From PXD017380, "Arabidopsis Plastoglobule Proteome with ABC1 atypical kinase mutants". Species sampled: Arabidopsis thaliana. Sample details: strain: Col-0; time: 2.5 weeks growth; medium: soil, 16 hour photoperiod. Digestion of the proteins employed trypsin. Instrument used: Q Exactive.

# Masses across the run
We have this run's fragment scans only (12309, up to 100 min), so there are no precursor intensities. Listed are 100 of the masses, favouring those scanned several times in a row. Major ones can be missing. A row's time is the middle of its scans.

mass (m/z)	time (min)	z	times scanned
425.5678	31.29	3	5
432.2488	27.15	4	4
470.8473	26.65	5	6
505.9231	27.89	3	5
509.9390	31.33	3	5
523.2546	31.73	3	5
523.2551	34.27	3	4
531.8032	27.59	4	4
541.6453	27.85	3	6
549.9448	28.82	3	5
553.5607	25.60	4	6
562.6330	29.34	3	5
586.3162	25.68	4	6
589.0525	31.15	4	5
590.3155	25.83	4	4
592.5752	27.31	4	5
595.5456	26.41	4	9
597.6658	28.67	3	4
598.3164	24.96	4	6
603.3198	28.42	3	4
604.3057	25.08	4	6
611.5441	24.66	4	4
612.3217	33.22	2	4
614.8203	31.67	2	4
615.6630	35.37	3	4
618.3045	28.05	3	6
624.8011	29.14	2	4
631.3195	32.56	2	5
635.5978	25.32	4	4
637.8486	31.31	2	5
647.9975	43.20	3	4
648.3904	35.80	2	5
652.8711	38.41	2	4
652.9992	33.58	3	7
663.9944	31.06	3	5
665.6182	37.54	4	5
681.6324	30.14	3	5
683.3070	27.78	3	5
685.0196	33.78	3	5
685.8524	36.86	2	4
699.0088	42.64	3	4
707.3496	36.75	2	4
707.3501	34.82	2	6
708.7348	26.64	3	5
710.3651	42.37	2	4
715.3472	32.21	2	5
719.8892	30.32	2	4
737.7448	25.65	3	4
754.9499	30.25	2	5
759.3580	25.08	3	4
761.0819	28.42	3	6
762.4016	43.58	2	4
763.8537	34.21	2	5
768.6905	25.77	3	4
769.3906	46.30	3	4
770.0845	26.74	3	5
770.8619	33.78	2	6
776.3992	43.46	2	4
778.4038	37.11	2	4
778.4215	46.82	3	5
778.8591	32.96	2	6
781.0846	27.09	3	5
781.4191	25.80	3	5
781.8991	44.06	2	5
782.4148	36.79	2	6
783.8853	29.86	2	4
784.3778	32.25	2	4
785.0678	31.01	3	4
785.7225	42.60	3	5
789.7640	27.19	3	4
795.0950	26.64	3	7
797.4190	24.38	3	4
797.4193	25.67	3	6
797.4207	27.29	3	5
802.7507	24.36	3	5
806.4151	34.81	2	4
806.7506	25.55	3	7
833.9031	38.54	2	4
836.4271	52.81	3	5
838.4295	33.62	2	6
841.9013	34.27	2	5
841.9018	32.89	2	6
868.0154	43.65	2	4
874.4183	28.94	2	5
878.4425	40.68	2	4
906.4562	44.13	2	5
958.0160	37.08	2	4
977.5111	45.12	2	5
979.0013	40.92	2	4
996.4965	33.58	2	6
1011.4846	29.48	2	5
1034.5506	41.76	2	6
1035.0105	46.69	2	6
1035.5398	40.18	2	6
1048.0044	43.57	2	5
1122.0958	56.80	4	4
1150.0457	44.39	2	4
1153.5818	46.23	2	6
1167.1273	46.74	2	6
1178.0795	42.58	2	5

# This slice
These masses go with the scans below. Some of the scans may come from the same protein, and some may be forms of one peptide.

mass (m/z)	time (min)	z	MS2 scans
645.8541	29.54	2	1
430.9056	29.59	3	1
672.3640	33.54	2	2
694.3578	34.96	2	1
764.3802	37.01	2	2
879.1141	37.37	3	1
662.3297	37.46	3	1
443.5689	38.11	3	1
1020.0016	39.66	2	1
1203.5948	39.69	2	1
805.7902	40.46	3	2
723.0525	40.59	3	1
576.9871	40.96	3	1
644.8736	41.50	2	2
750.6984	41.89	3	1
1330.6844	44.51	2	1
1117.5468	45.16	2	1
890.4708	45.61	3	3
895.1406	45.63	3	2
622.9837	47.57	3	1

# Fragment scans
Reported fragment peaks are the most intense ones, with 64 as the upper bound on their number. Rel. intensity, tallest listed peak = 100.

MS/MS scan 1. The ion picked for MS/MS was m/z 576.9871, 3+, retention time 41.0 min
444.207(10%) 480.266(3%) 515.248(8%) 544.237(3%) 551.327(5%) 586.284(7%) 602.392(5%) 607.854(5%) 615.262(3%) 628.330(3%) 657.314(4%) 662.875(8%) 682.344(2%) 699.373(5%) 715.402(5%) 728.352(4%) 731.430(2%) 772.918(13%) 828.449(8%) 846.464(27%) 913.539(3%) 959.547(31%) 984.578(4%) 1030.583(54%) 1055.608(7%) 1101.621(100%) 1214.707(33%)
Interpreted peaks: 1030.583: y9; 1214.707: y11; 959.547: y8; 444.207: b4; 515.248: b5; 586.284: b6; 607.854: y11 2+; 699.373: b7; 480.266: y8 2+; 682.344: b7-NH3
First choice: ENVTAALAGDNLRTRK, probability 0.90
Source protein: hypothetical protein (AT9943_LOCUS18305, A0A7G2F8B0)

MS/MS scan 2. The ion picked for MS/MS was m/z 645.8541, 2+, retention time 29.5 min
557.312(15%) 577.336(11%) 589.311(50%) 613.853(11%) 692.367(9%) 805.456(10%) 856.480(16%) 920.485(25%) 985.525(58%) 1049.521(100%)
Interpreted peaks: 1049.521: y9; 985.525: y9-CH4SO; 589.311: y10 2+; 920.485: y8; 856.480: y8-CH4SO; 557.312: y10-CH4SO 2+; 613.853: precursor-CH4SO 2+; 577.336: y5; 805.456: y7; 692.367: y6
First choice: LKEDLDVM[Oxidation]LAK, probability 0.99
Source protein: Uncharacterized protein (AN1_LOCUS18740, A0A654FR33)

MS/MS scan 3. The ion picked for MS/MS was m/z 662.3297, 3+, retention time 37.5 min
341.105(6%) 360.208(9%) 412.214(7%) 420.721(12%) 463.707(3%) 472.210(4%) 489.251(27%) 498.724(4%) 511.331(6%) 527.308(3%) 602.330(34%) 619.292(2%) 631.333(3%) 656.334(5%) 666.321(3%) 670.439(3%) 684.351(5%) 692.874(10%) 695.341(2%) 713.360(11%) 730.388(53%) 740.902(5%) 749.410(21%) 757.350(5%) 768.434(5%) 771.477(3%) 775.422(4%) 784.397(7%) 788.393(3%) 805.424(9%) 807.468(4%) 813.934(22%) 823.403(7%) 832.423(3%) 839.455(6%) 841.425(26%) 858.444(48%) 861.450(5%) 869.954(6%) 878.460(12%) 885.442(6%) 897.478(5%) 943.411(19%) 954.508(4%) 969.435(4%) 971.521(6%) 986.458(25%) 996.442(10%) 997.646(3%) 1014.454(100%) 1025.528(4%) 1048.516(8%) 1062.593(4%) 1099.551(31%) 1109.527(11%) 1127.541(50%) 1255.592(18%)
Interpreted peaks: -
First choice: unknown

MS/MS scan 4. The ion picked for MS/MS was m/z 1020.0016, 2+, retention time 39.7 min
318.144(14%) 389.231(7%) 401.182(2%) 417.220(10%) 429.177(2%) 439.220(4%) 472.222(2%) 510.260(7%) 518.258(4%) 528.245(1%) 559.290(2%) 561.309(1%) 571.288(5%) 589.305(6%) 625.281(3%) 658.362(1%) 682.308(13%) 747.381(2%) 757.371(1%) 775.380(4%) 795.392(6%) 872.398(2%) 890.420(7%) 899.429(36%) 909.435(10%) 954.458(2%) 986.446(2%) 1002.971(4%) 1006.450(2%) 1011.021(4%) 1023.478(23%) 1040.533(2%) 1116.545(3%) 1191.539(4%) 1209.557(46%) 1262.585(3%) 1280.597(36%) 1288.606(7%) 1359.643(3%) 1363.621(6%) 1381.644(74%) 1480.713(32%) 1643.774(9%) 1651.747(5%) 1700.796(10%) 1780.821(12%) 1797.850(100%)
Interpreted peaks: 1797.850: y16; 1381.644: y12; 1209.557: y10; 899.429: y16 2+; 1280.597: y11; 1480.713: y13; 1023.478: y9; 318.144: internal-PGY; 682.308: y6; 1780.821: y16-NH3; 1700.796: y15; 909.435: y8; 1643.774: y14; 890.420: y16-H2O 2+; 510.260: y4; 795.392: y7; 439.220: y3; 1191.539: y10-H2O; 625.281: y5; 1262.585: y11-H2O; 1006.450: y9-NH3; 559.290: b5; 954.458: y17-H2O 2+; 658.362: b6
First choice: LQPGYVTAWNNLGDAYEK, probability 0.99
Source protein: Tetratricopeptide repeat domain-containing protein PYG7, chloroplastic (PYG7, B9DHG0)

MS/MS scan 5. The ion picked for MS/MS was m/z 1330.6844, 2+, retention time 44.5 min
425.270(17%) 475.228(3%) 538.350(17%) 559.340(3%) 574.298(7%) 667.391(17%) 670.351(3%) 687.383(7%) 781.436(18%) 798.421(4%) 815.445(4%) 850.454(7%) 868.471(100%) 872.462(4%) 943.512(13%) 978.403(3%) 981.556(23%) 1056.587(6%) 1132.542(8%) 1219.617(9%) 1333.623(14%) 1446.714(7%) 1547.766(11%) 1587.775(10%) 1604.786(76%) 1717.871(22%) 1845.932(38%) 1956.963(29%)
Interpreted peaks: 868.471: y7; 1604.786: y14; 1845.932: y17; 1956.963: y18-NH3; 981.556: y8; 1717.871: y15; 781.436: y6; 538.350: y4; 425.270: y3; 667.391: y5; 1333.623: y11; 943.512: b9; 1547.766: y13; 1587.775: y14-NH3; 1132.542: y9; 1446.714: y12; 687.383: b6; 850.454: y7-H2O; 574.298: b5; 1056.587: b10; 872.462: b8; 798.421: b7-NH3; 815.445: b7; 670.351: b6-NH3
First choice: VFQQALQGAIGTLNSC[Trioxidation]LSNELHLR, probability 0.90
Source protein: ATP synthase subunit b, chloroplastic (atpF, P56759)

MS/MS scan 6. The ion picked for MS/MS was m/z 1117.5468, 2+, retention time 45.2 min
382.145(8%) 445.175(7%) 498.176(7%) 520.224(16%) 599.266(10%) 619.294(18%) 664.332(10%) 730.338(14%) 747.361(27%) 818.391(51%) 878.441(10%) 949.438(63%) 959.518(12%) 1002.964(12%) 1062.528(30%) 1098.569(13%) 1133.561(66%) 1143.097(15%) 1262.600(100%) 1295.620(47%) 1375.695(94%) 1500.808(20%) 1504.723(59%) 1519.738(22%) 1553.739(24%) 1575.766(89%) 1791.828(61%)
Interpreted peaks: 1262.600: y11; 1375.695: y12; 1575.766: y14; 1133.561: y10; 949.438: y8; 1791.828: y16; 1504.723: y13; 818.391: y7; 1062.528: y9; 747.361: y6; 619.294: y5; 520.224: y4; 730.338: y6-NH3
First choice: LESLSEAELEALMAQVDEEK, probability 0.99
Source protein: hypothetical protein (AT9943_LOCUS11343, A0A7G2EMF1)

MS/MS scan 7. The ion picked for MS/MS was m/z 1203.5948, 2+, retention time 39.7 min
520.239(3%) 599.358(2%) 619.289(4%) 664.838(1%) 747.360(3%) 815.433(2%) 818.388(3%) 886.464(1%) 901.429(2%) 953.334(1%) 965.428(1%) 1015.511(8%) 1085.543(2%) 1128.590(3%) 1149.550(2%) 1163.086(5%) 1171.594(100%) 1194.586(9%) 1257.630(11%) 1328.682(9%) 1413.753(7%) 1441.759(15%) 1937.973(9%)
Against scan 6, this peptide measures about 172.10 Da heavier. The peaks in common include that scan's y5, y6 and y7.
Interpreted peaks: 1171.594: precursor-CH4SO 2+; 1441.759: b13; 1257.630: b11; 1328.682: b12; 1194.586: precursor-H2O 2+; 1015.511: b9; 619.289: y5; 818.388: y7; 1128.590: b10; 747.360: y6; 1149.550: y10; 815.433: b7; 599.358: b5; 901.429: y8-CH4SO; 965.428: y8; 886.464: b8; 664.838: b12 2+
First choice: RLESLSEAELEALM[Oxidation]AQVDEEK, probability 0.99
Source protein: hypothetical protein (AT9943_LOCUS11343, A0A7G2EMF1)

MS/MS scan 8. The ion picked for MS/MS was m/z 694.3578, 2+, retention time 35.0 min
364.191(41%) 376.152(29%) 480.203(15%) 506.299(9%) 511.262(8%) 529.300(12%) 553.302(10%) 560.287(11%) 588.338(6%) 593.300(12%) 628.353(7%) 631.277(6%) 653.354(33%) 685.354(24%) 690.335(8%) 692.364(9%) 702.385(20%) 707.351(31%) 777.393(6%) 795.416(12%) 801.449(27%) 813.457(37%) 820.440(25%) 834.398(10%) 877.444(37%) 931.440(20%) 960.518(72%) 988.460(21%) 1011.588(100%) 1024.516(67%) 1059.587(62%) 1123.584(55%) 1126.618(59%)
Interpreted peaks: 960.518: y9-CH4SO; 1024.516: y9; 1059.587: y10-CH4SO; 1123.584: y10; 364.191: b3; 877.444: y8; 685.354: precursor-H2O 2+; 480.203: y4; 795.416: b7; 593.300: y5; 529.300: y5-CH4SO; 692.364: y6; 511.262: b4; 777.393: b7-H2O
First choice: [Formyl]-HVVFGQVIEGM[Oxidation]K, probability 0.85; or none of these, probability 0.15
Source protein: Peptidyl-prolyl cis-trans isomerase CYP20-3, chloroplastic (CYP20-3, P34791)

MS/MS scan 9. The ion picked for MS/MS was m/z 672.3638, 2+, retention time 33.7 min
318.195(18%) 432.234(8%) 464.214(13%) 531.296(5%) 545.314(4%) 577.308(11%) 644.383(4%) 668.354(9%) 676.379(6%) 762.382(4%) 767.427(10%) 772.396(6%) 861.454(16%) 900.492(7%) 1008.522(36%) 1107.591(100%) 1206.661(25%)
Interpreted peaks: 1107.591: y10; 1008.522: y9; 1206.661: y11; 318.195: b3-H2O; 861.454: y8; 577.308: y5; 767.427: b7; 668.354: b6; 676.379: y6
First choice: HVVFGQVIEGMK, probability 0.99
Source protein: Peptidyl-prolyl cis-trans isomerase CYP20-3, chloroplastic (CYP20-3, P34791)

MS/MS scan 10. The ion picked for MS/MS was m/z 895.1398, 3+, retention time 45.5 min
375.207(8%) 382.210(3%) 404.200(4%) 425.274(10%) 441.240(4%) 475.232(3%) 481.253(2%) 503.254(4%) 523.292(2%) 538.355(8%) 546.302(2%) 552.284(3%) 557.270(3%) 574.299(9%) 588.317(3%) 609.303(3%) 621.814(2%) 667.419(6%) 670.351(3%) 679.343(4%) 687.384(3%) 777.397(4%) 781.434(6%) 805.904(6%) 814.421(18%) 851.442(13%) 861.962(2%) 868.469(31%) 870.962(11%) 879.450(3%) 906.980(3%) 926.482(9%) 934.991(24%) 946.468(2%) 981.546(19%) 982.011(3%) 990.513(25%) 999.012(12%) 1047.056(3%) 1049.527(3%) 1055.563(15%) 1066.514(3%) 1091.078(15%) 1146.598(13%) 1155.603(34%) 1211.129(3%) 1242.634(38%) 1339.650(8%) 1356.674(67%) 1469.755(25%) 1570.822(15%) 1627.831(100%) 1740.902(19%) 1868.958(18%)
Compared with scan 5, the neutral mass is about 23.04 Da heavier. Shared peaks include scan 5's b5, b6, y4, y6, y7 and y8. Shifted by that mass: scan 5's y9 to 1155.603, y11 to 1356.674, y12 to 1469.755, y13 to 1570.822, y14 to 1627.831.
Interpreted peaks: 1627.831: y14; 1356.674: y11; 1242.634: y10; 1155.603: y9; 868.469: y7; 990.513: y18-NH3 2+; 1469.755: y12; 934.991: y17 2+; 1740.902: y15; 981.546: y8; 1868.958: y17; 814.421: y14 2+; 1091.078: y20 2+; 1570.822: y13; 1055.563: y19 2+; 1146.598: y21-NH3 2+; 851.442: y7-NH3; 999.012: y18 2+; 870.962: y15 2+; 926.482: b9-NH3; 574.299: b5; 1339.650: y11-NH3; 538.355: y4; 375.207: b3; 781.434: y6; 805.904: y14-NH3 2+; 503.254: b4; 777.397: y13-NH3 2+; 1047.056: y19-NH3 2+; 687.384: b6; 382.210: y6-H2O 2+; 475.232: internal-FQQA; 557.270: b5-NH3; 670.351: b6-NH3; 546.302: a5; 861.962: y15-H2O 2+; 621.814: y10 2+
First choice: VFQQALQGAIGTLNSC[Propionamide]LSNELHLR, probability 0.90
Source protein: ATP synthase subunit b, chloroplastic (atpF, P56759)

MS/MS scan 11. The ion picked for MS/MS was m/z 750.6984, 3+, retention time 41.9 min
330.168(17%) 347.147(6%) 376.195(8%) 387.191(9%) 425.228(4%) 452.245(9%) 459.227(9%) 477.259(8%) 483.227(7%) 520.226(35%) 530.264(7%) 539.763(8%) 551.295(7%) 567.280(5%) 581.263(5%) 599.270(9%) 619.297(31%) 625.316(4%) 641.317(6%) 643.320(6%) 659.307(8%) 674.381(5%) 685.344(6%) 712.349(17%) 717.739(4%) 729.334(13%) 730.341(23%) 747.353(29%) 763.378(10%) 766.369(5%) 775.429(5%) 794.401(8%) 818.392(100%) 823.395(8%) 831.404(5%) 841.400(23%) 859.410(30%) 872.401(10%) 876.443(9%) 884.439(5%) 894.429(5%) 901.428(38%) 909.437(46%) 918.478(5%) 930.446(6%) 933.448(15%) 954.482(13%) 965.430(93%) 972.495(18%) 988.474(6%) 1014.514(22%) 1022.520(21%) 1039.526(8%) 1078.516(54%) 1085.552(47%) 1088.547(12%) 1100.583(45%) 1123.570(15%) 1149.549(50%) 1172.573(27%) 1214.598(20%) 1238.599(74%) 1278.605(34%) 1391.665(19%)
Against scan 6, the neutral mass is about 15.99 Da heavier. Recurring here: scan 6's y4, y5, y6 and y7. Shifted by that mass: scan 6's y8 to 965.430, y9 to 1078.516, y10 to 1149.549, y11 to 1278.605.
Interpreted peaks: 818.392: y7; 965.430: y8; 1078.516: y9; 1149.549: y10; 1085.552: y10-CH4SO; 901.428: y8-CH4SO; 520.226: y4; 1278.605: y11; 619.297: y5; 859.410: b8; 747.353: y6; 1172.573: b11; 841.400: b8-H2O; 1014.514: y9-CH4SO; 1214.598: y11-CH4SO; 972.495: b9; 712.349: b7-H2O; 330.168: b3; 954.482: b9-H2O; 387.191: y3-H2O; 539.763: y9 2+; 641.317: b6-H2O
First choice: LESLSEAELEALM[Oxidation]AQVDEEK, probability 0.99
Source protein: hypothetical protein (AT9943_LOCUS11343, A0A7G2EMF1)
Probably mixed in: LFDTIDNLDYAAK (2+), giving 567.280: y5; 909.437: y8; 1022.520: y9; 1123.570: y10; 1238.599: y11

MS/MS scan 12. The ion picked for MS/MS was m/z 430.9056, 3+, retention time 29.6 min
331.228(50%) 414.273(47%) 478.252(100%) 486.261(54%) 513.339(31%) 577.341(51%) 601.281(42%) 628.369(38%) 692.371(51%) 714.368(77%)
Interpreted peaks: 714.368: b6; 486.261: b4; 692.371: y6; 577.341: y5; 331.228: y3; 414.273: y4-CH4SO; 628.369: y6-CH4SO; 513.339: y5-CH4SO
First choice: LKEDLDVM[Oxidation]LAK, probability 0.90
Source protein: Uncharacterized protein (AN1_LOCUS18740, A0A654FR33)

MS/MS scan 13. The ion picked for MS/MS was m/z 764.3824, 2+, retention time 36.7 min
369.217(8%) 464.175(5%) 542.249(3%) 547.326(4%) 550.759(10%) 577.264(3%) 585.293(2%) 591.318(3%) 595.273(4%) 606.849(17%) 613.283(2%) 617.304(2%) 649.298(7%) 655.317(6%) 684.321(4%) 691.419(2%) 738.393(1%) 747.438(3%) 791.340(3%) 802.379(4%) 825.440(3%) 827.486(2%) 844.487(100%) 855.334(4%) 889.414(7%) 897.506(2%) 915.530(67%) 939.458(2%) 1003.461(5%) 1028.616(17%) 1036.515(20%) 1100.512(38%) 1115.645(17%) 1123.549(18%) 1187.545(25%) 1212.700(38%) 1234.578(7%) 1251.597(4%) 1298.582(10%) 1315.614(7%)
Interpreted peaks: 1100.512: y9; 1187.545: y10; 1036.515: y9-CH4SO; 1123.549: y10-CH4SO; 550.759: y9 2+; 1298.582: y11-NH3; 649.298: y11-H2O 2+; 1315.614: y11; 889.414: y7; 655.317: y5; 1003.461: y8; 1251.597: y11-CH4SO; 802.379: y6; 542.249: y9-NH3 2+; 591.318: y5-CH4SO; 939.458: y8-CH4SO
First choice: LVQSPNSFFM[Oxidation]DVK, probability 0.99
Source protein: Small ribosomal subunit protein eS27z (RPS27A, O64650) (or a close relative)
Probably mixed in: EGEPSIAPSLTLTGR (2+), giving 547.326: y5; 613.283: b6; 684.321: b7; 747.438: y7; 844.487: y8; 915.530: y9; 1028.616: y10; 1115.645: y11; 1212.700: y12

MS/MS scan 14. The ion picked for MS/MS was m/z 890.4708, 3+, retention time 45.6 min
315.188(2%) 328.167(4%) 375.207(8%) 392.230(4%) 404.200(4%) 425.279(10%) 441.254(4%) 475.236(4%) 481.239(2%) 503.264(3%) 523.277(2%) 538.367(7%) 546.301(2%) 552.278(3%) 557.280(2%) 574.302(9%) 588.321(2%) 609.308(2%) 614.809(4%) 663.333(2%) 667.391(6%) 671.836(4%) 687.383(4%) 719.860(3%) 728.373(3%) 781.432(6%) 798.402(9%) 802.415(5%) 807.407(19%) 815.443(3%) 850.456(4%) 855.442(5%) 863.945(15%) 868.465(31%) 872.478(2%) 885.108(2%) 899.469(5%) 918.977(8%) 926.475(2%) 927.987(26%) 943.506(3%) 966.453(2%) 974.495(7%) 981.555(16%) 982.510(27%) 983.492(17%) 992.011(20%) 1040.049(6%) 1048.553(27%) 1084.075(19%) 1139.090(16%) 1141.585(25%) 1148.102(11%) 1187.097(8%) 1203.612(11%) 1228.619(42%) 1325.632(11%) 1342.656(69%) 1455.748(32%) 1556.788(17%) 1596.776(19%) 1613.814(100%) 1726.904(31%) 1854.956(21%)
Relative to scan 5, the neutral mass is about 9.04 Da heavier. The peaks in common include scan 5's b6, b7, b8, b9, y5, y6, y7 and y8. Moved by the same mass: that scan's y9 to 1141.585, y11 to 1342.656, y12 to 1455.748, y13 to 1556.788, y14 to 1613.814.
Interpreted peaks: 1613.814: y14; 1342.656: y11; 1228.619: y10; 1455.748: y12; 1726.904: y15; 868.465: y7; 1048.553: y19 2+; 927.987: y17 2+; 1141.585: y9; 1854.956: y17; 992.011: y18 2+; 807.407: y14 2+; 1084.075: y20 2+; 1596.776: y14-NH3; 983.492: y18-NH3 2+; 1556.788: y13; 981.555: y8; 1139.090: y21-H2O 2+; 863.945: y15 2+; 1148.102: y21 2+; 1325.632: y11-NH3; 1203.612: y22-NH3 2+; 574.302: b5; 375.207: b3; 918.977: y17-H2O 2+; 781.432: y6; 667.391: y5; 1040.049: y19-NH3 2+; 899.469: y16 2+; 855.442: b8-NH3; 671.836: y11 2+; 614.809: y10 2+; 850.456: y7-H2O; 687.383: b6; 719.860: y12-NH3 2+; 943.506: b9; 503.264: b4; 815.443: b7; 728.373: y12 2+; 557.280: b5-NH3; 926.475: b9-NH3; 872.478: b8
First choice: VFQQALQGAIGTLNSC[Carbamidomethyl]LSNELHLR, probability 0.99
Source protein: ATP synthase subunit b, chloroplastic (atpF, P56759)

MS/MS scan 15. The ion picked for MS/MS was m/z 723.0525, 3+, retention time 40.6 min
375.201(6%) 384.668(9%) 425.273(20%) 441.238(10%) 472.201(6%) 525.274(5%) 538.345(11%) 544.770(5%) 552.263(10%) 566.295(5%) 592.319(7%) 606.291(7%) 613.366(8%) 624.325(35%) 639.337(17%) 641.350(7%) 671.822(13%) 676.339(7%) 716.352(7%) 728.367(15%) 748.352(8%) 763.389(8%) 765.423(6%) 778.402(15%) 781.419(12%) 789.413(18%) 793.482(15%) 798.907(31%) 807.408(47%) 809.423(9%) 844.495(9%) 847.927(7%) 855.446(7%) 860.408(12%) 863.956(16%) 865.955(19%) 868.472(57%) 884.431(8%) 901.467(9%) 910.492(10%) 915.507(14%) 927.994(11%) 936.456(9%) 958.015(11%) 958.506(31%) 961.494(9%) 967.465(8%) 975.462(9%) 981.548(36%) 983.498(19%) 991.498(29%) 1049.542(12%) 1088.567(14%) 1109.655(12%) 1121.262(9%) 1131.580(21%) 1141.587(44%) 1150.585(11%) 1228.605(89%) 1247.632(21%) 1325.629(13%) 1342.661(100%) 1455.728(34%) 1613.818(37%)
Against scan 14, the neutral mass is about 502.25 Da lighter. The peaks in common include scan 14's y11, y11 2+, y12, y12 2+, y14, y14 2+, y15 2+ and y17 2+.
Interpreted peaks: 1342.661: y11; 1228.605: y10; 868.472: y7; 807.408: y14 2+; 1141.587: y9; 1613.818: y14; 981.548: y8; 1455.728: y12; 798.907: y14-NH3 2+; 983.498: y18-NH3 2+; 863.956: y15 2+; 728.367: y12 2+; 1325.629: y11-NH3; 671.822: y11 2+; 781.419: y6; 538.345: y4; 927.994: y17 2+; 441.238: b5; 855.446: y15-NH3 2+; 606.291: y10-NH3 2+
First choice: ALQGAIGTLNSC[Carbamidomethyl]LSNELHLR, probability 0.99
Source protein: ATP synthase subunit b, chloroplastic (atpF, P56759)

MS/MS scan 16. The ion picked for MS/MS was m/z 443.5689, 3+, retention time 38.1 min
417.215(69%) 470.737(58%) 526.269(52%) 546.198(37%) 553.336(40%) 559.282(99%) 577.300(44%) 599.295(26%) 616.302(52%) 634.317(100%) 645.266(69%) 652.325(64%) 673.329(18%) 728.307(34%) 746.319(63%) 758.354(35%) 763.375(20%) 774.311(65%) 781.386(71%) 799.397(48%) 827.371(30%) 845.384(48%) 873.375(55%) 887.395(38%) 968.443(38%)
Interpreted peaks: 634.317: y6-H2O; 781.386: y7-H2O; 417.215: b4; 652.325: y6; 799.397: y7; 577.300: y5-H2O; 968.443: b9-H2O; 887.395: b8; 599.295: y11-H2O 2+
First choice: IVM[Oxidation]GLFGEVVPK, carrying an aluminium ion in place of three protons (+23.958 Da) at an undetermined site, probability 0.40; or none of these, probability 0.60
Source protein: Peptidyl-prolyl cis-trans isomerase CYP20-3, chloroplastic (CYP20-3, P34791), if the peptide is right

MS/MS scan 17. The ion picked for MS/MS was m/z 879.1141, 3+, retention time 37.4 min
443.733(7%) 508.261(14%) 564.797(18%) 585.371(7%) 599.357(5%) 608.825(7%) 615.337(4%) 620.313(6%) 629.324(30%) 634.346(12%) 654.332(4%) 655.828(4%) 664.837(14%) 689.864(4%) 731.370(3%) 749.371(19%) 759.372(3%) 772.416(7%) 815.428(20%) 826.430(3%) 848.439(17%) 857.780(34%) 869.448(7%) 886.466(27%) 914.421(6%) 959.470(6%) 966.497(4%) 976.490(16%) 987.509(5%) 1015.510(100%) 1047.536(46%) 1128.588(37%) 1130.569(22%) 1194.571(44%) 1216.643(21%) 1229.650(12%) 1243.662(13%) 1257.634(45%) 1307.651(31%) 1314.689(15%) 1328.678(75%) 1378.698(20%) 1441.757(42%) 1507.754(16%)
Against scan 7, the neutral mass is about 229.15 Da heavier. Recurring here: scan 7's b7, b8, b9, b10, b11, b12, b12 2+ and b13. Shifted by that mass: that scan's y5 to 848.439 (y7 here), y6 to 976.490 (y8 here), y7 to 1047.536 (y9 here), y8 to 1194.571 (y10 here), y10 to 1378.698 (y12 here).
Interpreted peaks: 1015.510: b9; 1328.678: b12; 1047.536: y9; 1257.634: b11; 1194.571: y10; 1441.757: b13; 1128.588: b10; 857.780: precursor-CH4SO 3+; 1307.651: y11; 629.324: b11 2+; 886.466: b8; 1130.569: y10-CH4SO; 1378.698: y12; 815.428: b7; 749.371: y6; 564.797: b10 2+; 848.439: y7; 1507.754: y13; 976.490: y8; 1314.689: y12-CH4SO; 508.261: b9 2+; 664.837: b12 2+; 1243.662: y11-CH4SO; 634.346: y5; 443.733: b8 2+; 869.448: b8-NH3; 959.470: y8-NH3; 620.313: b11-H2O 2+; 987.509: a9; 599.357: b5; 655.828: b12-H2O 2+; 654.332: y11 2+; 731.370: y6-H2O
First choice: RLESLSEAELEALM[Oxidation]AQVDEEKTK, probability 0.99
Source protein: hypothetical protein (AT9943_LOCUS11343, A0A7G2EMF1)

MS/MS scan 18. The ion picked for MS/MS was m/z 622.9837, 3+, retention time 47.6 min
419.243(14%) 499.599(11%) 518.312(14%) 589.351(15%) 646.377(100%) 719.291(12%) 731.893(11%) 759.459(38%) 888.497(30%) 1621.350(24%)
Interpreted peaks: 646.377: y6; 759.459: y7; 888.497: y8; 589.351: y5; 419.243: y3; 518.312: y4; 719.291: b8
First choice: SGDASATELFELGAVMLR, probability 0.90
Source protein: Tetratricopeptide repeat domain-containing protein PYG7, chloroplastic (PYG7, B9DHG0)

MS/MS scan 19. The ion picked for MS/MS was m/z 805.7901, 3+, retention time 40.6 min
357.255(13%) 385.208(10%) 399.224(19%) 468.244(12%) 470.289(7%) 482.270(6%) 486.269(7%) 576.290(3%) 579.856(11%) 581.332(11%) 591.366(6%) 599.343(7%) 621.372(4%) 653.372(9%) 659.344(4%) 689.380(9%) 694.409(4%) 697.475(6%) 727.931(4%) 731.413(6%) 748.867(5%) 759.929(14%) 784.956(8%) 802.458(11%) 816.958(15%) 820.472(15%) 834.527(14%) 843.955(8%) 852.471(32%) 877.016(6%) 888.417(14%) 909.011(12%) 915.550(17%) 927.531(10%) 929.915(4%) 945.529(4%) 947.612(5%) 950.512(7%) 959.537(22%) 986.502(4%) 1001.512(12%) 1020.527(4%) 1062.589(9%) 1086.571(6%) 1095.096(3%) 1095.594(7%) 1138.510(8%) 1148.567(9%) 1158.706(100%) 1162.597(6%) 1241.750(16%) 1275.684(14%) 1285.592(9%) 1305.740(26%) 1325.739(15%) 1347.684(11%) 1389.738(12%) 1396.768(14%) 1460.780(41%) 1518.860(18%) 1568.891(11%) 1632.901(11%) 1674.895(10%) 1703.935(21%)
Interpreted peaks: 1158.706: y10; 852.471: y16 2+; 1305.740: y11; 959.537: y18 2+; 1703.935: y16; 399.224: b4; 1518.860: y14; 1241.750: y11-CH4SO; 820.472: y16-CH4SO 2+; 816.958: y15 2+; 759.929: y14 2+; 834.527: y7; 357.255: y3; 909.011: y17 2+; 579.856: y10 2+; 1568.891: y15-CH4SO; 581.332: b6-H2O; 1632.901: y15; 385.208: internal-LGDV; 689.380: internal-PNIHNL; 653.372: y11 2+; 843.955: y16-NH3 2+; 784.956: y15-CH4SO 2+; 599.343: b6; 1095.594: y21 2+ M+1; 1086.571: y21-NH3 2+; 731.413: y13 2+; 697.475: y6; 877.016: y17-CH4SO 2+; 947.612: y8; 621.372: y11-CH4SO 2+; 727.931: y14-CH4SO 2+; 694.409: b7-H2O; 576.290: internal-PNIHN; 1095.096: y21 2+
First choice: LLGDVTIANGGVM[Oxidation]PNIHNLLLPK, probability 0.99
Source protein: Histone H2A.6 (RAT5, Q9LD28) (or a close relative)

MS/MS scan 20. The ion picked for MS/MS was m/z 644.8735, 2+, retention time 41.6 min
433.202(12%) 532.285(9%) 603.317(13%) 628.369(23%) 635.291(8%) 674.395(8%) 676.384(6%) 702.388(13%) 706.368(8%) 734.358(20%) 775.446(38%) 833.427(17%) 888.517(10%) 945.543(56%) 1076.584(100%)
Interpreted peaks: 1076.584: y10; 945.543: y9; 775.446: y7; 628.369: y6; 888.517: y8
First choice: IVMGLFGEVVPK, probability 0.90
Source protein: Peptidyl-prolyl cis-trans isomerase CYP20-3, chloroplastic (CYP20-3, P34791)

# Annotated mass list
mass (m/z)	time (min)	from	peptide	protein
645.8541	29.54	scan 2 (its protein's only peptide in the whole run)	LKEDLDVM[Oxidation]LAK	Uncharacterized protein (A0A654FR33) (rests on one peptide)
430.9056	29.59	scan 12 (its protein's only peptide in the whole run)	LKEDLDVM[Oxidation]LAK	Uncharacterized protein (A0A654FR33) (rests on one peptide)
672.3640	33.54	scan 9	HVVFGQVIEGMK	CYP20-3
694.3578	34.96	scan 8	[Formyl]-HVVFGQVIEGM[Oxidation]K	CYP20-3
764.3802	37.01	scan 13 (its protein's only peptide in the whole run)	LVQSPNSFFM[Oxidation]DVK	RPS27A (or a close relative) (rests on one peptide)
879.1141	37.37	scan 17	RLESLSEAELEALM[Oxidation]AQVDEEKTK	hypothetical protein (A0A7G2EMF1)
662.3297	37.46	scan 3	unlabelled	-
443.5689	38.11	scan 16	IVM[Oxidation]GLFGEVVPK with an aluminium ion in place of three protons (+23.958 Da) (unlocalised) (only a guess)	CYP20-3, if the peptide is right
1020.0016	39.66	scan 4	LQPGYVTAWNNLGDAYEK	PYG7
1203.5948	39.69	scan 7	RLESLSEAELEALM[Oxidation]AQVDEEK	hypothetical protein (A0A7G2EMF1)
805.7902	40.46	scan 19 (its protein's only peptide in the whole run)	LLGDVTIANGGVM[Oxidation]PNIHNLLLPK	RAT5 (or a close relative) (rests on one peptide)
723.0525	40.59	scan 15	ALQGAIGTLNSC[Carbamidomethyl]LSNELHLR	atpF
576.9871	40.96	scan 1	ENVTAALAGDNLRTRK	hypothetical protein (A0A7G2F8B0)
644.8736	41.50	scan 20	IVMGLFGEVVPK	CYP20-3
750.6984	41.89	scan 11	LESLSEAELEALM[Oxidation]AQVDEEK	hypothetical protein (A0A7G2EMF1)
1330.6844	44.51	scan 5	VFQQALQGAIGTLNSC[Trioxidation]LSNELHLR	atpF
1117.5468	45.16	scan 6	LESLSEAELEALMAQVDEEK	hypothetical protein (A0A7G2EMF1)
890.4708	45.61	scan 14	VFQQALQGAIGTLNSC[Carbamidomethyl]LSNELHLR	atpF
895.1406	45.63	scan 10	VFQQALQGAIGTLNSC[Propionamide]LSNELHLR	atpF
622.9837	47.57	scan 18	SGDASATELFELGAVMLR	PYG7

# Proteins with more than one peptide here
- Scans 4 and 18: 2 peptides of Tetratricopeptide repeat domain-containing protein PYG7, chloroplastic (PYG7, B9DHG0). These scans cover residues 163-180 and 235-252 of its 301 residues.
- Scans 5, 10, 14 and 15: 2 peptides of ATP synthase subunit b, chloroplastic (atpF, P56759). These scans cover residues 144-167 of its 184 residues.
- Scans 6, 7, 11 and 17: 3 peptides of hypothetical protein (AT9943_LOCUS11343, A0A7G2EMF1). These scans cover residues 521-543 of its 545 residues.
- Scans 8, 9 and 20: 2 peptides of Peptidyl-prolyl cis-trans isomerase CYP20-3, chloroplastic (CYP20-3, P34791). These scans cover residues 111-122 and 217-228 of its 260 residues. Scan 16 may belong here too.